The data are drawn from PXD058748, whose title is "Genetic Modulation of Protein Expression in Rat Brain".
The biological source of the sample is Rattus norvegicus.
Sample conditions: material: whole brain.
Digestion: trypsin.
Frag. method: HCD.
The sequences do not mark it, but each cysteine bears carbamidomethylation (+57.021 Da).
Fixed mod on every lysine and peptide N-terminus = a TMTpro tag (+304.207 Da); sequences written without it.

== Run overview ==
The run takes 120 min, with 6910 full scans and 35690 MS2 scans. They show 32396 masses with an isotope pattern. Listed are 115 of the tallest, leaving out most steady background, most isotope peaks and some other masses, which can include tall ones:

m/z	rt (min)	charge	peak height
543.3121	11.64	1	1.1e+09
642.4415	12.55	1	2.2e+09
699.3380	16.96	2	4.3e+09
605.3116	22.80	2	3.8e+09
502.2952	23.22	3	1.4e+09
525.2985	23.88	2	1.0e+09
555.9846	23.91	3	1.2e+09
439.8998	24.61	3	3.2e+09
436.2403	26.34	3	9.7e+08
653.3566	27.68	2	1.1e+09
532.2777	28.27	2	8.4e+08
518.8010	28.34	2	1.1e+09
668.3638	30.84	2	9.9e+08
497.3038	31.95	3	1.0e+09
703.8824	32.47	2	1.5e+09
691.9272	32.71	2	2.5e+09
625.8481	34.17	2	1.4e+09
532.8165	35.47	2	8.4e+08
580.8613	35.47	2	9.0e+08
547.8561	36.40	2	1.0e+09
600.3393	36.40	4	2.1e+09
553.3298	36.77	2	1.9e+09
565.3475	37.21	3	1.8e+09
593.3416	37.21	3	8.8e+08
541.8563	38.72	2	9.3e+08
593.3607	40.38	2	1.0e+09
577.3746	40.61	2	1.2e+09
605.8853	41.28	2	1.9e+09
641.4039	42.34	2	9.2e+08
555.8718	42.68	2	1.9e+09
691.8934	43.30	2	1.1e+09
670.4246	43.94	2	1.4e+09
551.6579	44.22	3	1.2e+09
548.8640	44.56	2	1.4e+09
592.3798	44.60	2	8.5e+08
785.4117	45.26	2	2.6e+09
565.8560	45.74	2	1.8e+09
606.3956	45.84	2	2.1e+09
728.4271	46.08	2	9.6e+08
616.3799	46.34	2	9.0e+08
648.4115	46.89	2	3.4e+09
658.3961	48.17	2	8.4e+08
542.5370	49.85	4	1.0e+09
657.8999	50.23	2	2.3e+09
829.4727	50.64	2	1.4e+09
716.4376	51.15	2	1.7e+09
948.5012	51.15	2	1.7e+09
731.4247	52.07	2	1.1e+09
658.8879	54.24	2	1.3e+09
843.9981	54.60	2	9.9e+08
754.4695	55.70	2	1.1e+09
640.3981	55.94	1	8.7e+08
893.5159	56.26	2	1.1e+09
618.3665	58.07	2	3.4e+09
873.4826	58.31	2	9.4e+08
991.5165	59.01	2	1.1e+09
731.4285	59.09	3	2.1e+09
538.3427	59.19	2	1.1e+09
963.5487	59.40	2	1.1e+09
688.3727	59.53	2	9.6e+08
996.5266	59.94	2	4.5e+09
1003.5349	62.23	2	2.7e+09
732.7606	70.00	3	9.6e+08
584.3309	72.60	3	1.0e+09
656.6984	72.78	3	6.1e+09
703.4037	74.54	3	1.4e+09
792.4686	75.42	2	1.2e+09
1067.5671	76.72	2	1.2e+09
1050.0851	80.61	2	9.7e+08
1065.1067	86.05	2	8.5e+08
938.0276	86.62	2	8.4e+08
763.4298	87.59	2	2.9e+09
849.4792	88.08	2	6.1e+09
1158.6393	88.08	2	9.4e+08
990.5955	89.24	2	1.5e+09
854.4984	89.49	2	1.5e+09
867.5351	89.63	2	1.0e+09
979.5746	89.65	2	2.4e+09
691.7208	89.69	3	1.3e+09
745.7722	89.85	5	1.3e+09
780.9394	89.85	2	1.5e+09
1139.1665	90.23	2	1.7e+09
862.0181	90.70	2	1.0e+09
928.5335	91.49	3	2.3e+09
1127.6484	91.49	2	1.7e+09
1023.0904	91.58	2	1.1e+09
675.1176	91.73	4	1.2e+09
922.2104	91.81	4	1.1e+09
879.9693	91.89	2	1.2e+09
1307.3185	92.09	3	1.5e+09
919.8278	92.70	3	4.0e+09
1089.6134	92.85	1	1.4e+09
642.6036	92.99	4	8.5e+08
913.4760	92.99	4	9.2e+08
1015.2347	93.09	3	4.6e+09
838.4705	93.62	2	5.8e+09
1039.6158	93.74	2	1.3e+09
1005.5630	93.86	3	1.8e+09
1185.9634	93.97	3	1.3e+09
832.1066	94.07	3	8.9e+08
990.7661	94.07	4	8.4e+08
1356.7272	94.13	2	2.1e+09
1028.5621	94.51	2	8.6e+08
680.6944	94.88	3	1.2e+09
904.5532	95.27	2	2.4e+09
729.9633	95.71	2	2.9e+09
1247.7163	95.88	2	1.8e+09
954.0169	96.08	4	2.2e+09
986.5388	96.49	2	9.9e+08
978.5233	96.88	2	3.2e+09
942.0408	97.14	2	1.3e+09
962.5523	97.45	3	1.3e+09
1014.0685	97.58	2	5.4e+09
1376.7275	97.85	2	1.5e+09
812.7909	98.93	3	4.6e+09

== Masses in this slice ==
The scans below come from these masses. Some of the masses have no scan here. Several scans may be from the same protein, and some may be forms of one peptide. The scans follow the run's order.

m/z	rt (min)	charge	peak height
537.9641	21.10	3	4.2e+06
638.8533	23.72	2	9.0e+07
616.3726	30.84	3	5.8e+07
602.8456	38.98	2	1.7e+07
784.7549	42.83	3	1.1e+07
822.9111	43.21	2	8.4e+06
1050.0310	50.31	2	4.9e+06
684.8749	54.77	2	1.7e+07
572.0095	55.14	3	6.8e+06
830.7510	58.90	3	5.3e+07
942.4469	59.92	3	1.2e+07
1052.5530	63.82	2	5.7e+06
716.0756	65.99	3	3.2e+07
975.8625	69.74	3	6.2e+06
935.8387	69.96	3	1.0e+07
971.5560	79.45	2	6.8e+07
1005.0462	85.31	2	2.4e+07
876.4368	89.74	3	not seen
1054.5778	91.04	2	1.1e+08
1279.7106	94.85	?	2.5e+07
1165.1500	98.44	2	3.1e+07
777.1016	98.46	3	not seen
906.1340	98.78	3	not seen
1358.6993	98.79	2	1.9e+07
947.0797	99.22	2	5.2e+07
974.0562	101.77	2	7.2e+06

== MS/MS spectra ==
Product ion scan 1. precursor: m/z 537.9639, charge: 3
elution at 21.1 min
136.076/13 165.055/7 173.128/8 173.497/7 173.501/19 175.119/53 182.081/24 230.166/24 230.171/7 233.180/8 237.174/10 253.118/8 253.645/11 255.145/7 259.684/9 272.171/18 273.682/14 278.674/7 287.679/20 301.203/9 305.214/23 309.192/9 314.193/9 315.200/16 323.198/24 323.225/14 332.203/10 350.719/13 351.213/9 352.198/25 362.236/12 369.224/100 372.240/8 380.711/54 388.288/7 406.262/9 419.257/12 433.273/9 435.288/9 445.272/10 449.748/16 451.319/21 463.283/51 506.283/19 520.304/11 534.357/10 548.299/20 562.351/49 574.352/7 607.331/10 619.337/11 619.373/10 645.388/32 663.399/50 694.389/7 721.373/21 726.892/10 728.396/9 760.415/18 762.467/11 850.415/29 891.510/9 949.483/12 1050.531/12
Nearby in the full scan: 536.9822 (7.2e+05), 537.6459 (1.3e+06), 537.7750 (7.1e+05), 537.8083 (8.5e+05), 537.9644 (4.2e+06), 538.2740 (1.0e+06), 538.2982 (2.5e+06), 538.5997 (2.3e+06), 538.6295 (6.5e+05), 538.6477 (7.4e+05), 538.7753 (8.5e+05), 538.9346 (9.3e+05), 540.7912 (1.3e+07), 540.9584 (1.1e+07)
Peak assignments: 175.119 [y1 +R] | 272.171 [y2 +P] | 369.224 [y3 +P] | 506.283 [y4 +H] | 253.645 [y4^2] | 607.331 [y5 +T] | 721.373 [y6 +N] | 850.415 [y7 +E] | 949.483 [y8 +V] | 1050.531 [y9 +T] | 362.236 [b1 +G] | 463.283 [b2 +T] | 562.351 [b3 +V] | 663.399 [b4 +T] | 762.467 [b5 +V] | 891.510 [b6 +E] | 255.145 [y2-NH3] | 351.213 [y3-H2O] | 352.198 [y3-NH3] | 445.272 [b2-H2O] | 645.388 [b4-H2O] | 435.288 [a2] | 534.357 [a3] | 305.214 [tag ion]
Top hit: GTVTVENTHPPR (99%)
Source protein: Ubiquitin carboxyl-terminal hydrolase (Usp45, A0A0G2K4S7)

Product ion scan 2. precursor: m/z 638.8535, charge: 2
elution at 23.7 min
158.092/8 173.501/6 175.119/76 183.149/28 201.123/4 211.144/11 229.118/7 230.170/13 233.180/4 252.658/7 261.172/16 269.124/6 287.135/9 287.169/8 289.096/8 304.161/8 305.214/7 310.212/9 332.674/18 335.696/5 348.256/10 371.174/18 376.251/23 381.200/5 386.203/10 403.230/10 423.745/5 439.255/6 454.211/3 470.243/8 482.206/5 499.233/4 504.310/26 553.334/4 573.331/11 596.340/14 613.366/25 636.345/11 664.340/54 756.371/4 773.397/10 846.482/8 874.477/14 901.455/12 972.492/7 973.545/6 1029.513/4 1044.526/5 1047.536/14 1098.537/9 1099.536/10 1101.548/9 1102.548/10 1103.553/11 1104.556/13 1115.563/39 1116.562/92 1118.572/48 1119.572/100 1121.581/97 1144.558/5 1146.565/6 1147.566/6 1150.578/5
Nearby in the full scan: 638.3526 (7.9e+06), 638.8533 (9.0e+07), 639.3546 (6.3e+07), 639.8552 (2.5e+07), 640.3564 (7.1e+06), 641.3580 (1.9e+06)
Peak assignments: 175.119 [y1 +R] | 304.161 [y2 +E] | 403.230 [y3 +V] | 613.366 [y5 +PI] | 773.397 [y6 +C] | 901.455 [y7 +Q] | 376.251 [b1 +A] | 504.310 [b2 +Q] | 664.340 [b3 +C] | 874.477 [b5 +PI] | 973.545 [b6 +V] | 158.092 [y1-NH3] | 287.135 [y2-NH3] | 386.203 [y3-NH3] | 596.340 [y5-NH3] | 756.371 [y6-NH3] | 348.256 [a1] | 636.345 [a3] | 846.482 [a5] | 310.212 [internal PIV] | 371.174 [internal CPI] | 439.255 [internal PIVE] | 470.243 [internal CPIV] | 499.233 [internal QCPI] | 305.214 [tag ion]
Top hit: AQCPIVER (99%)
Source protein: Small ribosomal subunit protein uS7 (Rps5, F7FP79)

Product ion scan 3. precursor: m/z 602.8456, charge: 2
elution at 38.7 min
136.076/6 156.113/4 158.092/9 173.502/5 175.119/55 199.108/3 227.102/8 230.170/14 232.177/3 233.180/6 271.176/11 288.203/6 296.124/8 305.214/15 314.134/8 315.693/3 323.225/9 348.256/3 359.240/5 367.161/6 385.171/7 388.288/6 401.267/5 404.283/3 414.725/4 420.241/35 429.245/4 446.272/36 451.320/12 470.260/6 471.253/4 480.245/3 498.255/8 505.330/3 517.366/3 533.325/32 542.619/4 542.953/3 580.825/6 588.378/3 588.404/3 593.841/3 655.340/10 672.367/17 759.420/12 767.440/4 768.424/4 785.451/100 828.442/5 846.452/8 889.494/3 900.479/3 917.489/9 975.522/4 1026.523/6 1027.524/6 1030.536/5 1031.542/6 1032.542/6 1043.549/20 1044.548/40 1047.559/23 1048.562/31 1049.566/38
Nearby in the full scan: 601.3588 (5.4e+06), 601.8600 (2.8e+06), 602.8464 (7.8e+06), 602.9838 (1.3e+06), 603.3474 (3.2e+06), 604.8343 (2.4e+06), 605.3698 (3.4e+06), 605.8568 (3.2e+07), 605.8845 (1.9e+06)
Peak assignments: 175.119 [y1 +R] | 288.203 [y2 +L] | 359.240 [y3 +A] | 446.272 [y4 +S] | 672.367 [y6 +PE] | 785.451 [y7 +L] | 420.241 [b1 +D] | 533.325 [b2 +L] | 759.420 [b4 +PE] | 846.452 [b5 +S] | 917.489 [b6 +A] | 158.092 [y1-NH3] | 271.176 [y2-NH3] | 429.245 [y4-NH3] | 655.340 [y6-NH3] | 767.440 [y7-H2O] | 768.424 [y7-NH3] | 828.442 [b5-H2O] | 505.330 [a2] | 889.494 [a6] | 593.841 [precursor-H2O^2] | 199.108 [internal PE-CO] | 227.102 [internal PE] | 296.124 [internal PES-H2O] | 314.134 [internal PES] | 385.171 [internal PESA] | 498.255 [internal PESAL] | 305.214 [tag ion]
Top hit: DLPESALR (99%)
Source protein: Bifunctional purine biosynthesis protein ATIC (Atic, O35567)

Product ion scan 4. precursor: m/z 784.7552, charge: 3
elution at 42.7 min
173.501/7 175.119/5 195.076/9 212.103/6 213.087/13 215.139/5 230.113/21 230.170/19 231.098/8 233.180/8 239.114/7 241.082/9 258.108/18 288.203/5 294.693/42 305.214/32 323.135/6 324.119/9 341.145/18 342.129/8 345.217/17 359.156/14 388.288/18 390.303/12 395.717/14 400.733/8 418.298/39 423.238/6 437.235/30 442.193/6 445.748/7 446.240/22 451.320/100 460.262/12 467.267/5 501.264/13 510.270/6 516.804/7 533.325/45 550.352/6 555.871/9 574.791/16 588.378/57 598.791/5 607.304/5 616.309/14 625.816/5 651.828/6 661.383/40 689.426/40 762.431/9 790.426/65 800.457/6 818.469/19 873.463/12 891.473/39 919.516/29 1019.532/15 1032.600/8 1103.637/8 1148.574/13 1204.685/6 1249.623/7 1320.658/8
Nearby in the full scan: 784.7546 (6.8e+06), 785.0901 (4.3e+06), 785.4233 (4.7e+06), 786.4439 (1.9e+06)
Peak assignments: 451.320 [y1 +K] | 588.378 [y2 +H] | 294.693 [y2^2] | 689.426 [y3 +T] | 345.217 [y3^2] | 818.469 [y4 +E] | 919.516 [y5 +T] | 460.262 [y5^2] | 1032.600 [y6 +L] | 516.804 [y6^2] | 1103.637 [y7 +A] | 1204.685 [y8 +T] | 418.298 [b1 +I] | 533.325 [b2 +D] | 661.383 [b3 +Q] | 790.426 [b4 +E] | 891.473 [b5 +T] | 1019.532 [b6 +Q] | 1148.574 [b7 +E] | 1249.623 [b8 +T] | 1320.658 [b9 +A] | 800.457 [y4-H2O] | 400.733 [y4-H2O^2] | 873.463 [b5-H2O] | 390.303 [a1] | 762.431 [a4] | 212.103 [internal TQ-H2O] | 213.087 [internal ET-H2O] | 215.139 [internal LT] | 230.113 [internal TQ] | 231.098 [internal ET] | 239.114 [internal TH] | 258.108 [internal QE] | 341.145 [internal QET-H2O] | 359.156 [internal QET] | 305.214 [tag ion]
Top hit: IDQETQETALTETHK (99%)
Source protein: Formin 2 (Fmn2, A0A8I6AUE2)

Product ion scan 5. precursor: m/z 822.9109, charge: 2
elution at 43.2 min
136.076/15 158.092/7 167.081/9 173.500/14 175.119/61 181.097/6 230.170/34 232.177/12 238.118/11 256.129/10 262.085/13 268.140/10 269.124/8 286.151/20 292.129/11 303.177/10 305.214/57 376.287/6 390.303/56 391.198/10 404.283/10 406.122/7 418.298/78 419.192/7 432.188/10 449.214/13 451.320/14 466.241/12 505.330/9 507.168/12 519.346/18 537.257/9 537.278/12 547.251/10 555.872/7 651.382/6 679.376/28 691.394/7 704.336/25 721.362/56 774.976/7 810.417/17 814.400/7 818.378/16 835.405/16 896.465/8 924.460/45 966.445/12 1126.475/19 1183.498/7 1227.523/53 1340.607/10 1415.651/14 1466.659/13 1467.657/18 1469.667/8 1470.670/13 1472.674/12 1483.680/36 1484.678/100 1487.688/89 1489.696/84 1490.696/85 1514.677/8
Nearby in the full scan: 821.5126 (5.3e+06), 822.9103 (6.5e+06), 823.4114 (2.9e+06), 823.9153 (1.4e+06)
Peak assignments: 175.119 [y1 +R] | 303.177 [y2 +Q] | 466.241 [y3 +Y] | 537.278 [y4 +A] | 721.362 [y6 +PS] | 835.405 [y7 +N] | 966.445 [y8 +M] | 1126.475 [y9 +C] | 1227.523 [y10 +T] | 418.298 [b1 +I] | 519.346 [b2 +T] | 679.376 [b3 +C] | 810.417 [b4 +M] | 924.460 [b5 +N] | 158.092 [y1-NH3] | 286.151 [y2-NH3] | 449.214 [y3-NH3] | 704.336 [y6-NH3] | 818.378 [y7-NH3] | 390.303 [a1] | 651.382 [a3] | 896.465 [a5] | 814.400 [precursor-NH3^2] | 238.118 [internal PSA-H2O] | 256.129 [internal PSA] | 262.085 [internal TC] | 292.129 [internal YQ] | 406.122 [internal CMN] | 419.192 [internal PSAY] | 507.168 [internal TCMN] | 547.251 [internal PSAYQ] | 136.076 [immonium Y] | 305.214 [tag ion]
Top hit: ITCMNPSAYQR (99%)
Source protein: Versican core protein (Fragments) (Vcan, Q9ERB4)

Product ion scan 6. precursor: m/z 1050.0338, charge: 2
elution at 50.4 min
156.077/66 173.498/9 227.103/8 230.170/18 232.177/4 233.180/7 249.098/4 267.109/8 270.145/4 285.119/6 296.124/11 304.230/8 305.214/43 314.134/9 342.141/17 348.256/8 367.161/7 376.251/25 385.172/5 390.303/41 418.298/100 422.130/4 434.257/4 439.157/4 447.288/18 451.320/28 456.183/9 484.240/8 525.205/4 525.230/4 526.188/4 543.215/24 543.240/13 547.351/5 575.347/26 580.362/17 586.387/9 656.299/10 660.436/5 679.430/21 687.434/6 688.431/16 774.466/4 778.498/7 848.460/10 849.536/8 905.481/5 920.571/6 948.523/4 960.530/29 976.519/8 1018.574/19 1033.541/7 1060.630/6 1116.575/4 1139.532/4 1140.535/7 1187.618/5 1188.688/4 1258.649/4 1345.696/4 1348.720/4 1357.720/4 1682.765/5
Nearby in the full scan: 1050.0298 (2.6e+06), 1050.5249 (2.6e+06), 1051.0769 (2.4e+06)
Peak assignments: 156.077 [y1 +H] | 285.119 [y2 +E] | 342.141 [y3 +G] | 456.183 [y4 +N] | 543.215 [y5 +S] | 656.299 [y6 +I] | 1139.532 [y11] | 418.298 [b1 +L] | 586.387 [b3 +PA] | 687.434 [b4 +T] | 774.466 [b5 +S] | 960.530 [b7 +GE] | 267.109 [y2-H2O] | 439.157 [y4-NH3] | 525.205 [y5-H2O] | 526.188 [y5-NH3] | 390.303 [a1] | 227.103 [internal EP] | 270.145 [internal PAT] | 296.124 [internal PES-H2O] | 314.134 [internal PES] | 385.172 [internal PESA] | 484.240 [internal PESAV] | 543.240 [internal PATSGE] | 305.214 [tag ion]
Top hit: LPATSGEPESAVISNGEH (99%)
Source protein: Hydroxymethylglutaryl-CoA synthase, cytoplasmic (Hmgcs1, P17425)
Likely co-fragmented peptide: AAQLCGAGM[Oxidation]AAVVEK, 2+, precursor 1050.57. Ions: 447.288 [b2] | 451.320 [y1] | 575.347 [b3] | 580.362 [y2] | 679.430 [y3] | 688.431 [b4] | 778.498 [y4] | 848.460 [b5] | 849.536 [y5] | 905.481 [b6] | 920.571 [y6] | 976.519 [b7] | 1033.541 [b8]

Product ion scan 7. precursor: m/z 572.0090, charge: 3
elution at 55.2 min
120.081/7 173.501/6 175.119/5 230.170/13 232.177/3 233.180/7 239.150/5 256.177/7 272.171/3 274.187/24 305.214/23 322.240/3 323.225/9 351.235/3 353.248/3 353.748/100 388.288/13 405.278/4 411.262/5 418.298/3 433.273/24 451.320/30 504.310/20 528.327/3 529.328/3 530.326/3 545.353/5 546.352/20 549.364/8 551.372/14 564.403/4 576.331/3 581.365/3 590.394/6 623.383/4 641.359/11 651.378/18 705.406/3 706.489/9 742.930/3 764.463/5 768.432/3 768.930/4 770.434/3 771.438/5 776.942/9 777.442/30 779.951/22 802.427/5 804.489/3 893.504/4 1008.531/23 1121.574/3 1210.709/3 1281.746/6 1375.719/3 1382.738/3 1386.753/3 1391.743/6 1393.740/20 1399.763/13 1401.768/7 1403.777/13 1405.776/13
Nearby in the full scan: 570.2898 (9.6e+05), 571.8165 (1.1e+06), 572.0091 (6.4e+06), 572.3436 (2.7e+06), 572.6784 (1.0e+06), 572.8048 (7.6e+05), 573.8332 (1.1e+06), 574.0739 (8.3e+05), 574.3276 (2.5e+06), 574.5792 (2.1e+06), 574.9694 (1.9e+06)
Peak assignments: 451.320 [y1 +K] | 706.489 [y3 +VR] | 353.748 [y3^2] | 411.262 [y4^2 +D] | 1210.709 [y7 +FLE] | 1281.746 [y8 +A] | 433.273 [b1 +Q] | 504.310 [b2 +A] | 651.378 [b3 +F] | 764.463 [b4 +L] | 893.504 [b5 +E] | 1008.531 [b6 +D] | 590.394 [y2-NH3] | 804.489 [y4-NH3] | 405.278 [a1] | 623.383 [a3] | 256.177 [internal VR] | 120.081 [immonium F] | 305.214 [tag ion]
Top hit: QAFLEDVRK (99%)
Source protein: 6-phosphogluconate dehydrogenase, decarboxylating (Pgd, P85968)

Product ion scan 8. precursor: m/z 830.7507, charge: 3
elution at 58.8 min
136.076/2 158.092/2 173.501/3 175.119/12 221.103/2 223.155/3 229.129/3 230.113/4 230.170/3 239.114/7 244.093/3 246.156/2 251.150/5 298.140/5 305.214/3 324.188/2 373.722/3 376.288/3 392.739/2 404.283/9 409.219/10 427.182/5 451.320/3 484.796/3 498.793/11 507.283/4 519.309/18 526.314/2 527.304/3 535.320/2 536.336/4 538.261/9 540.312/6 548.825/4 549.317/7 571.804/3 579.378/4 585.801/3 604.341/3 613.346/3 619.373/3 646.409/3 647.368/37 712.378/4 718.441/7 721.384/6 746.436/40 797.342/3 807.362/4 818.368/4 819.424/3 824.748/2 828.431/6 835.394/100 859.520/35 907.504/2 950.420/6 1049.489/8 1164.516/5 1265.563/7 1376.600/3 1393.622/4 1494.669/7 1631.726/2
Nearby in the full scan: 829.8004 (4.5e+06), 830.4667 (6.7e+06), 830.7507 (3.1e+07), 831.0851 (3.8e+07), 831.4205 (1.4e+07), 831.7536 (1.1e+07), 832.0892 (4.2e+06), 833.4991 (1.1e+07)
Peak assignments: 175.119 [y1 +R] | 246.156 [y2 +A] | 409.219 [y3 +Y] | 538.261 [y4 +E] | 835.394 [y7 +PAE] | 950.420 [y8 +D] | 1049.489 [y9 +V] | 1164.516 [y10 +D] | 1265.563 [y11 +T] | 1393.622 [y12 +Q] | 1494.669 [y13 +T] | 1631.726 [y14 +H] | 404.283 [b1 +V] | 519.309 [b2 +D] | 647.368 [b3 +Q] | 746.436 [b4 +V] | 859.520 [b5 +L] | 498.793 [b6^2 +H] | 549.317 [b7^2 +T] | 613.346 [b8^2 +Q] | 721.384 [b10^2 +TD] | 828.431 [b12^2 +VD] | 158.092 [y1-NH3] | 229.129 [y2-NH3] | 818.368 [y7-NH3] | 1376.600 [y12-NH3] | 807.362 [y14-H2O^2] | 540.312 [b7-H2O^2] | 604.341 [b8-H2O^2] | 712.378 [b10-H2O^2] | 819.424 [b12-H2O^2] | 376.288 [a1] | 619.373 [a3] | 718.441 [a4] | 824.748 [precursor-H2O^3] | 221.103 [internal HT-H2O] | 223.155 [internal LH-CO] | 230.113 [internal TQ] | 239.114 [internal HT] | 244.093 [internal DQ] | 251.150 [internal LH] | 298.140 [internal PAE] | 427.182 [internal DVDP] | 136.076 [immonium Y] | 305.214 [tag ion]
Top hit: VDQVLHTQTDVDPAEEYAR (99%)
Source protein: Thimet oligopeptidase (Thop1, P24155)

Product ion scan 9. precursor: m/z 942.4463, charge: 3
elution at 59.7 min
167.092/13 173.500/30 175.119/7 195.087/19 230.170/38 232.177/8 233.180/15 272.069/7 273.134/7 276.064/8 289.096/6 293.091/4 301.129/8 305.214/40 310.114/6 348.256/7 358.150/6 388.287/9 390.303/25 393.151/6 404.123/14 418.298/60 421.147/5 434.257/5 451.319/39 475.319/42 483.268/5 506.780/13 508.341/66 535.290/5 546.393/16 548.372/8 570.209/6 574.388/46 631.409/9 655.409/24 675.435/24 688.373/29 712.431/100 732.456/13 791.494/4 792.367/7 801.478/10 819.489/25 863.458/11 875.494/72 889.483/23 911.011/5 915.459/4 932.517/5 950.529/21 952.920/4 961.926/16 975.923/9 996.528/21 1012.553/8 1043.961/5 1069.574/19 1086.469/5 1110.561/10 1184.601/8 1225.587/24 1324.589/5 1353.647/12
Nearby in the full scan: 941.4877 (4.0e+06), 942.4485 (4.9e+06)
Peak assignments: 451.319 [y1 +K] | 508.341 [y2 +G] | 655.409 [y3 +F] | 712.431 [y4 +G] | 875.494 [y5 +Y] | 1012.553 [y6 +H] | 506.780 [y6^2] | 1069.574 [y7 +G] | 535.290 [y7^2] | 1184.601 [y8 +D] | 418.298 [b1 +L] | 475.319 [b2 +G] | 574.388 [b3 +V] | 675.435 [b4 +T] | 732.456 [b5 +G] | 819.489 [b6 +S] | 950.529 [b7 +M] | 1110.561 [b8 +C] | 1225.587 [b9 +D] | 1353.647 [b10 +Q] | 975.923 [b15^2] | 792.367 [y11-NH3^2] | 801.478 [b6-H2O] | 932.517 [b7-H2O] | 390.303 [a1] | 546.393 [a3] | 791.494 [a6] | 167.092 [internal GH-CO] | 195.087 [internal GH] | 273.134 [internal HY-CO] | 276.064 [internal CD] | 289.096 [internal QC] | 301.129 [internal HY] | 310.114 [internal DGH] | 358.150 [internal GHY] | 404.123 [internal CDQ] | 305.214 [tag ion]
Top hit: LGVTGSMCDQCQDGHYGFGK (99%)
Source protein: Multiple epidermal growth factor-like domains protein 9 (Megf9, A6J807)

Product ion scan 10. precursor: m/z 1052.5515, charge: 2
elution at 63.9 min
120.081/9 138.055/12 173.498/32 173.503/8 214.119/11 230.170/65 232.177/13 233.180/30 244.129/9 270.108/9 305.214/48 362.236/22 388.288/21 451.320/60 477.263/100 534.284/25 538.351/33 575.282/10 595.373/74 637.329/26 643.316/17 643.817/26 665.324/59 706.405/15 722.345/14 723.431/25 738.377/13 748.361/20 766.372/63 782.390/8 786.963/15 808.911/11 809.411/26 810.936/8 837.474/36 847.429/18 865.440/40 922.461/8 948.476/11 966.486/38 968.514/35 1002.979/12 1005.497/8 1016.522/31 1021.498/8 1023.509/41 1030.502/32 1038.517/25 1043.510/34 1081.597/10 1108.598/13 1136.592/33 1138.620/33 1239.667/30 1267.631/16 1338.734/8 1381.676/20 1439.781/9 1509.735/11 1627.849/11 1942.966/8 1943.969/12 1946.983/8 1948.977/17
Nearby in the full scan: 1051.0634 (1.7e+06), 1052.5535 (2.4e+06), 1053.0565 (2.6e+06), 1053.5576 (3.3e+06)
Peak assignments: 451.320 [y1 +K] | 538.351 [y2 +S] | 595.373 [y3 +G] | 723.431 [y4 +Q] | 837.474 [y5 +N] | 968.514 [y6 +M] | 1081.597 [y7 +L] | 1138.620 [y8 +G] | 1239.667 [y9 +T] | 1338.734 [y10 +V] | 1439.781 [y11 +T] | 1627.849 [y13 +GM] | 362.236 [b1 +G] | 477.263 [b2 +D] | 534.284 [b3 +G] | 665.324 [b4 +M] | 766.372 [b5 +T] | 865.440 [b6 +V] | 966.486 [b7 +T] | 1023.509 [b8 +G] | 1136.592 [b9 +L] | 1267.631 [b10 +M] | 1381.676 [b11 +N] | 1509.735 [b12 +Q] | 706.405 [y4-NH3] | 748.361 [b5-H2O] | 847.429 [b6-H2O] | 948.476 [b7-H2O] | 1005.497 [b8-H2O] | 637.329 [a4] | 738.377 [a5] | 1108.598 [a9] | 305.214 [tag ion]
Top hit: GDGMTVTGLMNQGSK (99%)
Source protein: Family with sequence similarity 185, member A (Fam185a, A0A8I6A565)

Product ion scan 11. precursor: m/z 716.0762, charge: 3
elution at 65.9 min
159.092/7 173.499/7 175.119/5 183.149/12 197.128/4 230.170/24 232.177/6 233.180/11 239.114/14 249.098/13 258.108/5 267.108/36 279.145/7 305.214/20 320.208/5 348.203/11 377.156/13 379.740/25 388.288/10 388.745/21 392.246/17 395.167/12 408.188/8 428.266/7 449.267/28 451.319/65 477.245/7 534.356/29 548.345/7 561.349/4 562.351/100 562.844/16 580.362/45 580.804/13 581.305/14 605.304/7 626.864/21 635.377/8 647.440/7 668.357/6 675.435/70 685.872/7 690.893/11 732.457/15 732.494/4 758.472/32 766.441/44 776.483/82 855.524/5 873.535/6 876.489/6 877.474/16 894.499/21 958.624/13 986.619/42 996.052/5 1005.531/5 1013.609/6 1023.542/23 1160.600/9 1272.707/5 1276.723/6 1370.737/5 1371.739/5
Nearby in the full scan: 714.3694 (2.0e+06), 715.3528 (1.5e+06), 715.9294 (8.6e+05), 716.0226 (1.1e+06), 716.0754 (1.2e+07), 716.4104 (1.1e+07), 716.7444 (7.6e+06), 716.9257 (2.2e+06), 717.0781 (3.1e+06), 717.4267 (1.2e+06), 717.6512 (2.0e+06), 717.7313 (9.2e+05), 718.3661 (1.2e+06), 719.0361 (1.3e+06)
Peak assignments: 451.319 [y1 +K] | 580.362 [y2 +E] | 766.441 [y3 +W] | 894.499 [y4 +Q] | 1023.542 [y5 +E] | 1160.600 [y6 +H] | 580.804 [y6^2] | 1370.737 [y8 +PI] | 685.872 [y8^2] | 392.246 [b1 +S] | 449.267 [b2 +G] | 562.351 [b3 +I] | 675.435 [b4 +I] | 776.483 [b5 +T] | 873.535 [b6 +P] | 986.619 [b7 +I] | 626.864 [b9^2 +HE] | 690.893 [b10^2 +Q] | 876.489 [y4-H2O] | 877.474 [y4-NH3] | 1005.531 [y5-H2O] | 758.472 [b5-H2O] | 855.524 [b6-H2O] | 534.356 [a3] | 647.440 [a4] | 958.624 [a7] | 239.114 [internal HE-CO] | 249.098 [internal HE-H2O] | 258.108 [internal EQ] | 267.108 [internal HE] | 348.203 [internal PIH] | 377.156 [internal HEQ-H2O] | 395.167 [internal HEQ] | 477.245 [internal PIHE] | 605.304 [internal PIHEQ] | 159.092 [immonium W] | 305.214 [tag ion] | 581.305 [y6^2+i] | 1371.739 [y8+i]
Top hit: SGIITPIHEQWEK (99%)
Source protein: Proteasome inhibitor PI31 subunit (Psmf1, Q5XIU5)

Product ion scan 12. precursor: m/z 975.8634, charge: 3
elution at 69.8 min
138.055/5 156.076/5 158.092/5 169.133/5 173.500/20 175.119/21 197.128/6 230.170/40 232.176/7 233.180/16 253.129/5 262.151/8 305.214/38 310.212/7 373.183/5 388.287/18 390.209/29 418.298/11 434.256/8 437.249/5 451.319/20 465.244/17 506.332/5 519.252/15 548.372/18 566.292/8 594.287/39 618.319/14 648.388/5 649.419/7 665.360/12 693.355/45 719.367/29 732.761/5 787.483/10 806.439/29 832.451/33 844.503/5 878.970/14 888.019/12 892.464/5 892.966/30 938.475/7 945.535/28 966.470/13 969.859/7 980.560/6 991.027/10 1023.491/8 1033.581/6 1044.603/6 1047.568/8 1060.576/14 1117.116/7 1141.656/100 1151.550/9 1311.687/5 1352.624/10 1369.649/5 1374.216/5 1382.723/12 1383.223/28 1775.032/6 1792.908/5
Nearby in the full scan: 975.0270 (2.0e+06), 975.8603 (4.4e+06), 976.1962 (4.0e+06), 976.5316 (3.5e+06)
Peak assignments: 175.119 [y1 +R] | 262.151 [y2 +S] | 390.209 [y3 +Q] | 519.252 [y4 +E] | 618.319 [y5 +V] | 719.367 [y6 +T] | 832.451 [y7 +L] | 945.535 [y8 +I] | 1044.603 [y9 +V] | 1141.656 [y10 +P] | 787.483 [y11^2 +K] | 844.503 [y12^2 +N] | 1775.032 [y13 +S] | 888.019 [y13^2] | 980.560 [y15^2 +GQ] | 1060.576 [y16^2 +C] | 1117.116 [y17^2 +L] | 465.244 [b1 +C] | 594.287 [b2 +E] | 693.355 [b3 +V] | 806.439 [b4 +L] | 966.470 [b5 +C] | 1023.491 [b6 +G] | 1151.550 [b7 +Q] | 1352.624 [b9 +SN] | 892.966 [b10^2 +K] | 991.027 [b12^2 +PV] | 1047.568 [b13^2 +I] | 158.092 [y1-NH3] | 373.183 [y3-NH3] | 437.249 [a1] | 566.292 [a2] | 665.360 [a3] | 938.475 [a5] | 969.859 [precursor-H2O^3] | 169.133 [internal PV-CO] | 197.128 [internal PV] | 310.212 [internal PVI] | 305.214 [tag ion]
Top hit: CEVLCGQSNKPVILTVEQSR (99%)
Source protein: Transmembrane 9 superfamily member 4 (Tm9sf4, Q4KLL4)

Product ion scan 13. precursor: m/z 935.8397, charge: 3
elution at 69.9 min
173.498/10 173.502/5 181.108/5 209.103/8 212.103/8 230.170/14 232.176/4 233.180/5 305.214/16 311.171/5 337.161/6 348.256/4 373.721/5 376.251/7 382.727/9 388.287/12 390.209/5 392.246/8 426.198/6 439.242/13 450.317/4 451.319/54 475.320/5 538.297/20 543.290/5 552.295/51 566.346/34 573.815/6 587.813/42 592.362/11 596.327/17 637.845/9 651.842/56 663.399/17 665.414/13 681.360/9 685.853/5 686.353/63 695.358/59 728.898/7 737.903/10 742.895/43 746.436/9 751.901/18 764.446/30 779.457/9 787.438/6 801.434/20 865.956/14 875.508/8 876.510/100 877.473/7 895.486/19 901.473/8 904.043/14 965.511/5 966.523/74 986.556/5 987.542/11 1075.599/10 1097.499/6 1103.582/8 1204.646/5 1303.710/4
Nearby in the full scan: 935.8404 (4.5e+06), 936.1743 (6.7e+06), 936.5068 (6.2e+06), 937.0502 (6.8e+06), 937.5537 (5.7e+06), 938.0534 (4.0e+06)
Peak assignments: 451.319 [y1 +K] | 566.346 [y2 +D] | 665.414 [y3 +V] | 779.457 [y4 +N] | 876.510 [y5 +P] | 1075.599 [y7 +AQ] | 1204.646 [y8 +E] | 1303.710 [y9 +V] | 392.246 [b1 +S] | 592.362 [b3 +SL] | 663.399 [b4 +A] | 764.446 [b5 +T] | 895.486 [b6 +M] | 966.523 [b7 +A] | 1103.582 [b8 +H] | 552.295 [b8^2] | 587.813 [b9^2 +A] | 651.842 [b10^2 +Q] | 695.358 [b11^2 +S] | 751.901 [b12^2 +L] | 801.434 [b13^2 +V] | 865.956 [b14^2 +E] | 901.473 [b15^2 +A] | 965.511 [b16^2 +Q] | 986.556 [y6-H2O] | 987.542 [y6-NH3] | 746.436 [b5-H2O] | 877.473 [b6-H2O] | 543.290 [b8-H2O^2] | 686.353 [b11-H2O^2] | 742.895 [b12-H2O^2] | 181.108 [internal AH-CO] | 209.103 [internal AH] | 212.103 [internal PN] | 311.171 [internal PNV] | 337.161 [internal HAQ] | 426.198 [internal EAQP] | 305.214 [tag ion]
Top hit: SSLATMAHAQSLVEAQPNVDK (99%)
Source protein: 2-oxoglutarate dehydrogenase complex component E1 (Ogdh, Q5XI78)

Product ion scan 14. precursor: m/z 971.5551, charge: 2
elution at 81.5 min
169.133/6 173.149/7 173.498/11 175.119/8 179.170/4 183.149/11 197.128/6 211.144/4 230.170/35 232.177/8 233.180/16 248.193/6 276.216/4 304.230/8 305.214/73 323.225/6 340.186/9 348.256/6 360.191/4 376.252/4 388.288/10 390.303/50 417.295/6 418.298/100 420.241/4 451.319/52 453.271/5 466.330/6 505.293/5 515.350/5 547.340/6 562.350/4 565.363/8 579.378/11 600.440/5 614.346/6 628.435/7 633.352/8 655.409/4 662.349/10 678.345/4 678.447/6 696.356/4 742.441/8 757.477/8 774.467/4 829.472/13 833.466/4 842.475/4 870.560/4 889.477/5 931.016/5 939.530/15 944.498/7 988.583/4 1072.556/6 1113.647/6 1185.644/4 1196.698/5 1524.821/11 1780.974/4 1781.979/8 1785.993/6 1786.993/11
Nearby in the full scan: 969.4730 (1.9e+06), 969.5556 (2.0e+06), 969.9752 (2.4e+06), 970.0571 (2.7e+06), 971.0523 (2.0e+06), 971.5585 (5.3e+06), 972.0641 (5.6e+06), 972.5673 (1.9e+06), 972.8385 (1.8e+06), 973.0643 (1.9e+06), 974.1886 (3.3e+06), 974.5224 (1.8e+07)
Peak assignments: 451.319 [y1 +K] | 579.378 [y2 +Q] | 742.441 [y3 +Y] | 829.472 [y4 +S] | 944.498 [y5 +D] | 1072.556 [y6 +Q] | 1185.644 [y7 +L] | 1524.821 [y10 +PIE] | 418.298 [b1 +L] | 515.350 [b2 +P] | 628.435 [b3 +I] | 757.477 [b4 +E] | 870.560 [b5 +L] | 1113.647 [b7 +QD] | 562.350 [y2-NH3] | 390.303 [a1] | 600.440 [a3] | 183.149 [internal PI-CO] | 211.144 [internal PI] | 340.186 [internal PIE] | 453.271 [internal PIEL] | 696.356 [internal PIELQD] | 305.214 [tag ion]
Top hit: LPIELQDSYQK (99%)
Source protein: Pyridoxal phosphate phosphatase PHOSPHO2 (Phospho2, Q66HC4)

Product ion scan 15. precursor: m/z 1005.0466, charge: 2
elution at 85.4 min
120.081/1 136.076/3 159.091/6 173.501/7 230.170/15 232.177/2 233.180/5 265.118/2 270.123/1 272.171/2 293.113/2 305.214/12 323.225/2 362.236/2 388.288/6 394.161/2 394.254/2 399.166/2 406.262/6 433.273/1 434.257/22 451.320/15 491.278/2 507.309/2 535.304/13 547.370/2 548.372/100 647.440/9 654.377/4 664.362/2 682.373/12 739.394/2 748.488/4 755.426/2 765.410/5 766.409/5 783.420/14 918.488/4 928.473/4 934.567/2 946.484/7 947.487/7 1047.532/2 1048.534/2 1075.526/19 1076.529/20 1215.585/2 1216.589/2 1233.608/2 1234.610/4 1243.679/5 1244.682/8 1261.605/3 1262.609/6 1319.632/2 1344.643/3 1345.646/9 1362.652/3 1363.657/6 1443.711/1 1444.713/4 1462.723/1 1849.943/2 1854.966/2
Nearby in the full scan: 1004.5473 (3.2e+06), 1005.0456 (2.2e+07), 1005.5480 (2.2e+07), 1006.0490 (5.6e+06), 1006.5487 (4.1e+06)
Peak assignments: 451.320 [y1 +K] | 548.372 [y2 +P] | 647.440 [y3 +V] | 748.488 [y4 +T] | 934.567 [y5 +W] | 664.362 [y8^2 +TYE] | 434.257 [b1 +E] | 535.304 [b2 +T] | 682.373 [b3 +F] | 783.420 [b4 +T] | 946.484 [b5 +Y] | 1075.526 [b6 +E] | 1261.605 [b7 +W] | 1362.652 [b8 +T] | 765.410 [b4-H2O] | 928.473 [b5-H2O] | 1344.643 [b8-H2O] | 1443.711 [b9-H2O] | 406.262 [a1] | 507.309 [a2] | 654.377 [a3] | 755.426 [a4] | 918.488 [a5] | 1047.532 [a6] | 1233.608 [a7] | 265.118 [internal TY] | 293.113 [internal YE] | 394.161 [internal TYE] | 120.081 [immonium F] | 136.076 [immonium Y] | 159.091 [immonium W] | 305.214 [tag ion] | 766.409 [b4-H2O+i] | 947.487 [b5+i] | 1048.534 [a6+i] | 1076.529 [b6+i] | 1234.610 [a7+i]
Top hit: ETFTYEWTVPK (99%)
Source protein: Ceruloplasmin (Cp, P13635)

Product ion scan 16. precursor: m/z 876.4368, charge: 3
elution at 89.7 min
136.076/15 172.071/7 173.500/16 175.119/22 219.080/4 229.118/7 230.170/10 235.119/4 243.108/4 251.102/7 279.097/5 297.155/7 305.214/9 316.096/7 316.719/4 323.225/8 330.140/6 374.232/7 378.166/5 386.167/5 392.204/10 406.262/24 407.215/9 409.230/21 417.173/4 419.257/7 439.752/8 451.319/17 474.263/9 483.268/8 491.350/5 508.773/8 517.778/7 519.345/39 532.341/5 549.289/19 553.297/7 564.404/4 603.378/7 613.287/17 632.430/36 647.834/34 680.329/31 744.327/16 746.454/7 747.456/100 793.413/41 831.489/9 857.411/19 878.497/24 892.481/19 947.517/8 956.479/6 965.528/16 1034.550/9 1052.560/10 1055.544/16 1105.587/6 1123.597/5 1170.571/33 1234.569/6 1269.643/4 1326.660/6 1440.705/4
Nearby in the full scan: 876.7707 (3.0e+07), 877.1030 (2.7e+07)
Peak assignments: 175.119 [y1 +R] | 409.230 [y3 +PH] | 613.287 [y5 +GM[Oxidation]] | 744.327 [y6 +M] | 857.411 [y7 +I] | 956.479 [y8 +V] | 1234.569 [y10 +DY] | 406.262 [b1 +T] | 519.345 [b2 +I] | 632.430 [b3 +I] | 747.456 [b4 +D] | 878.497 [b5 +M] | 965.528 [b6 +S] | 1052.560 [b7 +S] | 1123.597 [b8 +A] | 392.204 [y3-NH3] | 549.289 [y5-CH4SO] | 680.329 [y6-CH4SO] | 793.413 [y7-CH4SO] | 892.481 [y8-CH4SO] | 1055.544 [y9-CH4SO] | 1170.571 [y10-CH4SO] | 1269.643 [y11-CH4SO] | 1326.660 [y12-CH4SO] | 1440.705 [y13-CH4SO] | 947.517 [b6-H2O] | 1034.550 [b7-H2O] | 1105.587 [b8-H2O] | 491.350 [a2] | 172.071 [internal NG] | 219.080 [internal MS] | 229.118 [internal ID] | 235.119 [internal PH] | 243.108 [internal ANG] | 251.102 [internal DY-CO] | 279.097 [internal DY] | 330.140 [internal SANG] | 378.166 [internal VDY] | 386.167 [internal NGVD] | 136.076 [immonium Y] | 305.214 [tag ion]
Top hit: TIIDMSSANGVDYVIMGM[Oxidation]PHR (98%)
Source protein: 2-oxoglutarate dehydrogenase complex component E1 (Ogdh, Q5XI78)

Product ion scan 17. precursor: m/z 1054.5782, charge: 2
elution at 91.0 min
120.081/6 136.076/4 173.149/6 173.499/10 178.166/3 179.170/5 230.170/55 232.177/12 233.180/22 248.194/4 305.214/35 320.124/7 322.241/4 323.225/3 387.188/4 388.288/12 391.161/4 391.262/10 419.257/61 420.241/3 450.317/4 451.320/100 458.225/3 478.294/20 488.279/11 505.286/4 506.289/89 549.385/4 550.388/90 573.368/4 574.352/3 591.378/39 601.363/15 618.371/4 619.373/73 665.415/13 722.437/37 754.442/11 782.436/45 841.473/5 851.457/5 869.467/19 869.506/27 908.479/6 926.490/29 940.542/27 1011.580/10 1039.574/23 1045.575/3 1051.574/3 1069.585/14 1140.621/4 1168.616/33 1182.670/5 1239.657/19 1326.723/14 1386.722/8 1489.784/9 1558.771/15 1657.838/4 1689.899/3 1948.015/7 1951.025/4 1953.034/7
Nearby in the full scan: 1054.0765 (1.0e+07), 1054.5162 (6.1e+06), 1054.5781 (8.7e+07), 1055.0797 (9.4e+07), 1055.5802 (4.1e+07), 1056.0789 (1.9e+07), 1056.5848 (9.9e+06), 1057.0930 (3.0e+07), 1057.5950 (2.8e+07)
Peak assignments: 451.320 [y1 +K] | 550.388 [y2 +V] | 665.415 [y3 +D] | 722.437 [y4 +G] | 869.506 [y5 +F] | 940.542 [y6 +A] | 1069.585 [y7 +E] | 1182.670 [y8 +L] | 1326.723 [y10 +SG] | 1489.784 [y11 +Y] | 1689.899 [y13 +SI] | 419.257 [b1 +N] | 506.289 [b2 +S] | 619.373 [b3 +I] | 782.436 [b4 +Y] | 869.467 [b5 +S] | 926.490 [b6 +G] | 1039.574 [b7 +L] | 1168.616 [b8 +E] | 1239.657 [b9 +A] | 1386.722 [b10 +F] | 1558.771 [b12 +GD] | 1657.838 [b13 +V] | 1051.574 [y7-H2O] | 488.279 [b2-H2O] | 601.363 [b3-H2O] | 851.457 [b5-H2O] | 908.479 [b6-H2O] | 391.262 [a1] | 478.294 [a2] | 591.378 [a3] | 754.442 [a4] | 841.473 [a5] | 1011.580 [a7] | 1140.621 [a8] | 1045.575 [precursor-H2O^2] | 320.124 [internal FGD] | 387.188 [internal SGLE] | 391.161 [internal AFGD] | 120.081 [immonium F] | 136.076 [immonium Y] | 305.214 [tag ion]
Top hit: NSIYSGLEAFGDVK (99%)
Source protein: Hydroxymethylglutaryl-CoA synthase, cytoplasmic (Hmgcs1, P17425)

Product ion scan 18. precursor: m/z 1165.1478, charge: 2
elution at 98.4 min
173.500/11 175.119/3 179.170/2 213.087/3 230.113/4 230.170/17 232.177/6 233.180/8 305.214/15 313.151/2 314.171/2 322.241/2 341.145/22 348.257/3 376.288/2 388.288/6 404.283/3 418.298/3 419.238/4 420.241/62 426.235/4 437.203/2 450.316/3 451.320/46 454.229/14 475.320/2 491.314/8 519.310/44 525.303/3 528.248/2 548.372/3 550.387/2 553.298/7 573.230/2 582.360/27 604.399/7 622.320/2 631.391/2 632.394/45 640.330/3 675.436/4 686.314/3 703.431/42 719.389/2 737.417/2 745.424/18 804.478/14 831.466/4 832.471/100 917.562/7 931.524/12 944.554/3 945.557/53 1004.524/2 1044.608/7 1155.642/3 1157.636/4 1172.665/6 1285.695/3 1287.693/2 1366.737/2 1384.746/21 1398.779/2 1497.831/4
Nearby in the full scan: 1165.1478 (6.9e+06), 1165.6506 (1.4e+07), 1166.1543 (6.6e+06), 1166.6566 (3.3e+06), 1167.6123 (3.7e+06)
Peak assignments: 451.320 [y1 +K] | 582.360 [y2 +M] | 745.424 [y3 +Y] | 931.524 [y5 +VS] | 1044.608 [y6 +L] | 1172.665 [y7 +Q] | 1287.693 [y8 +D] | 1384.746 [y9 +P] | 420.241 [b1 +D] | 519.310 [b2 +V] | 632.394 [b3 +L] | 703.431 [b4 +A] | 832.471 [b5 +E] | 945.557 [b6 +I] | 1157.636 [b8 +PD] | 1285.695 [b9 +Q] | 1398.779 [b10 +L] | 1155.642 [y7-NH3] | 1366.737 [y9-H2O] | 491.314 [a2] | 604.399 [a3] | 675.436 [a4] | 804.478 [a5] | 917.562 [a6] | 213.087 [internal PD] | 314.171 [internal LAE] | 341.145 [internal PDQ] | 454.229 [internal IPDQ] | 553.298 [internal PDQLV] | 640.330 [internal PDQLVS] | 305.214 [tag ion]
Top hit: DVLAEIPDQLVSYMK (99%)
Source protein: Copine-5 (Cpne5, A0A8I6A0U5)

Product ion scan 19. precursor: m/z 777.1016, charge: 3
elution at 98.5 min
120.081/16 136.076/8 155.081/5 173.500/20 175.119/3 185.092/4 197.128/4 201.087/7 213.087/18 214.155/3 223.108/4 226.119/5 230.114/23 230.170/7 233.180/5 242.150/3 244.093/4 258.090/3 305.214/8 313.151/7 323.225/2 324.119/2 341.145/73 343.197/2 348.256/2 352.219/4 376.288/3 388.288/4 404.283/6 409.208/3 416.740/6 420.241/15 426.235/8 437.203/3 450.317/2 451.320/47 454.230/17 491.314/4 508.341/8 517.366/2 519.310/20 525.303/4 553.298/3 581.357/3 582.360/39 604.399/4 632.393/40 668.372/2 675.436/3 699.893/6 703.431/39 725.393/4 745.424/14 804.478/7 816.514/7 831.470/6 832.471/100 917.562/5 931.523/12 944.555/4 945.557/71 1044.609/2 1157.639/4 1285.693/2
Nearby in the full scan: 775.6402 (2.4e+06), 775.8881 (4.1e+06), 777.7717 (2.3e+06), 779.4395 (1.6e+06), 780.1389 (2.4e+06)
The same neutral mass as scan 18, in a different charge state and at about the same time. The peaks in common include scan 18's b6, b8, b9, y1, y2, y3, y5 and y6.
Peak assignments: 451.320 [y1 +K] | 582.360 [y2 +M] | 745.424 [y3 +Y] | 931.523 [y5 +VS] | 1044.609 [y6 +L] | 420.241 [b1 +D] | 519.310 [b2 +V] | 632.393 [b3 +L] | 703.431 [b4 +A] | 832.471 [b5 +E] | 945.557 [b6 +I] | 1157.639 [b8 +PD] | 1285.693 [b9 +Q] | 491.314 [a2] | 604.399 [a3] | 675.436 [a4] | 804.478 [a5] | 917.562 [a6] | 185.092 [internal PD-CO] | 201.087 [internal AE] | 213.087 [internal PD] | 214.155 [internal QL-CO] | 242.150 [internal QL] | 244.093 [internal DQ] | 341.145 [internal PDQ] | 454.230 [internal IPDQ] | 553.298 [internal PDQLV] | 136.076 [immonium Y] | 305.214 [tag ion]
Top hit: DVLAEIPDQLVSYMK (99%)
Source protein: Copine-5 (Cpne5, A0A8I6A0U5)

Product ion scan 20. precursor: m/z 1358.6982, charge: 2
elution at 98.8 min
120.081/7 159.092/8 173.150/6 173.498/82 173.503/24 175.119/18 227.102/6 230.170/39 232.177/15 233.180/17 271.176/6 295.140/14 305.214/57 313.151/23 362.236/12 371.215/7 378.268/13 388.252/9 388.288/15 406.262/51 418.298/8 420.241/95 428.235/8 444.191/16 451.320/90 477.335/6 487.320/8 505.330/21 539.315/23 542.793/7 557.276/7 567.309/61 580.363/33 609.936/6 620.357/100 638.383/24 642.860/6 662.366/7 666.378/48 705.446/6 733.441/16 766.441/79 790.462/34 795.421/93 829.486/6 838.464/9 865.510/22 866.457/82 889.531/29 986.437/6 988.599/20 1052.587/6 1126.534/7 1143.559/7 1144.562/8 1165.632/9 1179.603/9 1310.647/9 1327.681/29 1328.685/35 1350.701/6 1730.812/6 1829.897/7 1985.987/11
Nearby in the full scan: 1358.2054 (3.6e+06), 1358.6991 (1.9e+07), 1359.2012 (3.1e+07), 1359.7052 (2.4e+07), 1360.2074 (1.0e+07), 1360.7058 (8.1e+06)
Peak assignments: 451.320 [y1 +K] | 580.363 [y2 +E] | 766.441 [y3 +W] | 865.510 [y4 +V] | 1165.632 [y6 +NW] | 420.241 [b1 +D] | 567.309 [b2 +F] | 666.378 [b3 +V] | 795.421 [b4 +E] | 866.457 [b5 +A] | 539.315 [a2] | 638.383 [a3] | 838.464 [a5] | 295.140 [internal PSQ-H2O] | 313.151 [internal PSQ] | 444.191 [internal PSQM] | 557.276 [internal PSQML] | 120.081 [immonium F] | 159.092 [immonium W] | 305.214 [tag ion]
Top hit: DFVEAPSQMLENWVWEK (99%)
Source protein: Thimet oligopeptidase (Thop1, P24155)
Likely co-fragmented peptide: TVDIGVVSAEDALNYGFSGVMLR, 2+, precursor 1359.21. Ions: 175.119 [y1] | 505.330 [b2] | 620.357 [b3] | 662.366 [y6] | 733.441 [b4] | 790.462 [b5] | 889.531 [b6] | 988.599 [b7] | 1143.559 [y10] | 1327.681 [y12]

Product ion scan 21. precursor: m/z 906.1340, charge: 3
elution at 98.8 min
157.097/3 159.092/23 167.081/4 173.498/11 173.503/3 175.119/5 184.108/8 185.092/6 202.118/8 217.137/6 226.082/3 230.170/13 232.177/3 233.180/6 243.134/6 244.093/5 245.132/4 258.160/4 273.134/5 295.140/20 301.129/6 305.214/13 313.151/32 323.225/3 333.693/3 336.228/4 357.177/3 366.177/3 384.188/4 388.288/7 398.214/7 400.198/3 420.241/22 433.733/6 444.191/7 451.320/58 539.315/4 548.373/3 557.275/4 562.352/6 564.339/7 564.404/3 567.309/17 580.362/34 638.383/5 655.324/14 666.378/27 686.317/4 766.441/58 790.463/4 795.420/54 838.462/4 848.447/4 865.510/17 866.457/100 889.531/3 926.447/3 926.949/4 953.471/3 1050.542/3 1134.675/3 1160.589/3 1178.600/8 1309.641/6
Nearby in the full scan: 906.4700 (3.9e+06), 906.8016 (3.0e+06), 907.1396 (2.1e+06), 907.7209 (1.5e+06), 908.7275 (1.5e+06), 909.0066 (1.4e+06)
The same neutral mass as scan 20, in a different charge state and at about the same time. Shared peaks include scan 20's b2, b3, b4, b5, y1, y2, y3 and y4.
Peak assignments: 451.320 [y1 +K] | 580.362 [y2 +E] | 766.441 [y3 +W] | 865.510 [y4 +V] | 420.241 [b1 +D] | 567.309 [b2 +F] | 666.378 [b3 +V] | 795.420 [b4 +E] | 866.457 [b5 +A] | 1050.542 [b7 +PS] | 1178.600 [b8 +Q] | 1309.641 [b9 +M] | 562.352 [y2-H2O] | 848.447 [b5-H2O] | 1160.589 [b8-H2O] | 539.315 [a2] | 638.383 [a3] | 838.462 [a5] | 157.097 [internal PS-CO] | 167.081 [internal PS-H2O] | 185.092 [internal PS] | 217.137 [internal ML-CO] | 226.082 [internal EN-H2O] | 243.134 [internal LE] | 244.093 [internal EN] | 245.132 [internal ML] | 273.134 [internal NW-CO] | 295.140 [internal PSQ-H2O] | 301.129 [internal NW] | 313.151 [internal PSQ] | 357.177 [internal LEN] | 384.188 [internal APSQ] | 400.198 [internal NWV] | 444.191 [internal PSQM] | 557.275 [internal PSQML] | 686.317 [internal PSQMLE] | 159.092 [immonium W] | 305.214 [tag ion]
Top hit: DFVEAPSQMLENWVWEK (99%)
Source protein: Thimet oligopeptidase (Thop1, P24155)

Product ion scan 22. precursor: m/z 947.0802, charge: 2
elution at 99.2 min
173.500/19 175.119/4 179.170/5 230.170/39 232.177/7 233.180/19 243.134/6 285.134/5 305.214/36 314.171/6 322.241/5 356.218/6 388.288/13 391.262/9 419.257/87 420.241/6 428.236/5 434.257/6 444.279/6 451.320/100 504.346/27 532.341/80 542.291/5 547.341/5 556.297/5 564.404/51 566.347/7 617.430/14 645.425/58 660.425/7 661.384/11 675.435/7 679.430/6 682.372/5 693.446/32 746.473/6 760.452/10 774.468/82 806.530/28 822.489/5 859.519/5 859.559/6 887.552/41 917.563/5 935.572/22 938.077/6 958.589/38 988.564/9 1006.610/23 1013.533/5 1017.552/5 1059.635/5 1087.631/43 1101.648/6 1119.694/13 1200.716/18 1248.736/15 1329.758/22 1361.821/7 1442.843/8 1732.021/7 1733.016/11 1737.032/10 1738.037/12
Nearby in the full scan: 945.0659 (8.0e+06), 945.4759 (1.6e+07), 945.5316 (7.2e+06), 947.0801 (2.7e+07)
Peak assignments: 451.320 [y1 +K] | 564.404 [y2 +L] | 693.446 [y3 +E] | 806.530 [y4 +L] | 935.572 [y5 +E] | 1006.610 [y6 +A] | 1119.694 [y7 +L] | 1248.736 [y8 +E] | 1361.821 [y9 +I] | 419.257 [b1 +N] | 532.341 [b2 +L] | 645.425 [b3 +I] | 774.468 [b4 +E] | 887.552 [b5 +L] | 958.589 [b6 +A] | 1087.631 [b7 +E] | 1200.716 [b8 +L] | 1329.758 [b9 +E] | 1442.843 [b10 +L] | 675.435 [y3-H2O] | 917.563 [y5-H2O] | 391.262 [a1] | 504.346 [a2] | 617.430 [a3] | 746.473 [a4] | 859.559 [a5] | 1059.635 [a7] | 938.077 [precursor-H2O^2] | 243.134 [internal IE] | 314.171 [internal ELA] | 356.218 [internal LIE] | 305.214 [tag ion]
Top hit: NLIELAELELK (99%)
Source protein: Sorting nexin (Snx32, F1LU14)

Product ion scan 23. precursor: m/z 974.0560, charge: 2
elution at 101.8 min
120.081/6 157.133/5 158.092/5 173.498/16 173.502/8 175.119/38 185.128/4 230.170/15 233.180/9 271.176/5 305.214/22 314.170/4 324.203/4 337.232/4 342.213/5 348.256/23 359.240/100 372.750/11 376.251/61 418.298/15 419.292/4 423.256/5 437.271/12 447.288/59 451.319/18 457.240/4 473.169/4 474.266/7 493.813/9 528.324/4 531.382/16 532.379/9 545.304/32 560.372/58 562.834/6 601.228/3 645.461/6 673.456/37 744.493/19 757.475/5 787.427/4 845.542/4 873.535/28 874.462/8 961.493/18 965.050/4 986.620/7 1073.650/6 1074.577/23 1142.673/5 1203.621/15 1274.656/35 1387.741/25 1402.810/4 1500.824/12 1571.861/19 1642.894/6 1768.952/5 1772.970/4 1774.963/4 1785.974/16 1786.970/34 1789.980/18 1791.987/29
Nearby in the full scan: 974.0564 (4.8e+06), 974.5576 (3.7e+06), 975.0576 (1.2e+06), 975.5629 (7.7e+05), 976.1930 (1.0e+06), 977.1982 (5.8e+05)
Peak assignments: 175.119 [y1 +R] | 359.240 [y3 +AL] | 474.266 [y4 +D] | 545.304 [y5 +A] | 787.427 [y7 +LE] | 874.462 [y8 +S] | 961.493 [y9 +S] | 1074.577 [y10 +L] | 1203.621 [y11 +E] | 1274.656 [y12 +A] | 1387.741 [y13 +L] | 1500.824 [y14 +L] | 1571.861 [y15 +A] | 376.251 [b1 +A] | 447.288 [b2 +A] | 560.372 [b3 +L] | 673.456 [b4 +L] | 744.493 [b5 +A] | 873.535 [b6 +E] | 986.620 [b7 +L] | 1073.650 [b8 +S] | 1402.810 [b11 +SLE] | 158.092 [y1-NH3] | 271.176 [y2-NH3] | 342.213 [y3-NH3] | 457.240 [y4-NH3] | 1142.673 [b9-H2O] | 348.256 [a1] | 419.292 [a2] | 532.379 [a3] | 645.461 [a4] | 845.542 [a6] | 965.050 [precursor-H2O^2] | 157.133 [internal AL-CO] | 185.128 [internal AL] | 314.170 [internal LAE] | 305.214 [tag ion]
Top hit: AALLAELSSLEADALR (99%)
Source protein: UDP-N-acetylhexosamine pyrophosphorylase-like protein 1 (Uap1l1, B5DEH4)

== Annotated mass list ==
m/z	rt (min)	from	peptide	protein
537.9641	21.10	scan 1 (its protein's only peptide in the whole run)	GTVTVENTHPPR	Usp45 (rests on one peptide)
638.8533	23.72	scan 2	AQCPIVER	Rps5
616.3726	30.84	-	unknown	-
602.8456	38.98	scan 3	DLPESALR	Atic
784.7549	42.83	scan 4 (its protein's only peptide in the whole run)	IDQETQETALTETHK	Fmn2 (rests on one peptide)
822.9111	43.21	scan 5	ITCMNPSAYQR	Vcan
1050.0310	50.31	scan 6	LPATSGEPESAVISNGEH	Hmgcs1
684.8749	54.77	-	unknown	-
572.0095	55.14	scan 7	QAFLEDVRK	Pgd
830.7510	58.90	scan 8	VDQVLHTQTDVDPAEEYAR	Thop1
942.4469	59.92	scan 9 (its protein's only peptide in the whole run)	LGVTGSMCDQCQDGHYGFGK	Megf9 (rests on one peptide)
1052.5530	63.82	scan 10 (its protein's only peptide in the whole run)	GDGMTVTGLMNQGSK	Fam185a (rests on one peptide)
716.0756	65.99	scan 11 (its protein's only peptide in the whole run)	SGIITPIHEQWEK	Psmf1 (rests on one peptide)
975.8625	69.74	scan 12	CEVLCGQSNKPVILTVEQSR	Tm9sf4
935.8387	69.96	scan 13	SSLATMAHAQSLVEAQPNVDK	Ogdh
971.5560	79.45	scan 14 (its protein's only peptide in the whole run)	LPIELQDSYQK	Phospho2 (rests on one peptide)
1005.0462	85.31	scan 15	ETFTYEWTVPK	Cp
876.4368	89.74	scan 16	TIIDMSSANGVDYVIMGM[Oxidation]PHR	Ogdh
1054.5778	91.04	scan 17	NSIYSGLEAFGDVK	Hmgcs1
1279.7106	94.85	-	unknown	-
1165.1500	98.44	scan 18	DVLAEIPDQLVSYMK	Cpne5
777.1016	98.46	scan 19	DVLAEIPDQLVSYMK	Cpne5
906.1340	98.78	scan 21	DFVEAPSQMLENWVWEK	Thop1
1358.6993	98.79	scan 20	DFVEAPSQMLENWVWEK	Thop1
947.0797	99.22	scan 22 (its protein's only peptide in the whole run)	NLIELAELELK	Snx32 (rests on one peptide)
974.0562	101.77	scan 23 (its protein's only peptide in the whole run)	AALLAELSSLEADALR	Uap1l1 (rests on one peptide)

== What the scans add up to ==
- Scans 6 and 17: 2 peptides of Hydroxymethylglutaryl-CoA synthase, cytoplasmic (Hmgcs1, P17425). These scans cover residues 292-305 and 503-520 of its 520 residues.
- Scans 8, 20 and 21: 2 peptides of Thimet oligopeptidase (Thop1, P24155). These scans cover residues 499-515 and 560-578 of its 687 residues.
- Scans 13 and 16: 2 peptides of 2-oxoglutarate dehydrogenase complex component E1 (Ogdh, Q5XI78). These scans cover residues 102-122 and 292-312 of its 1023 residues.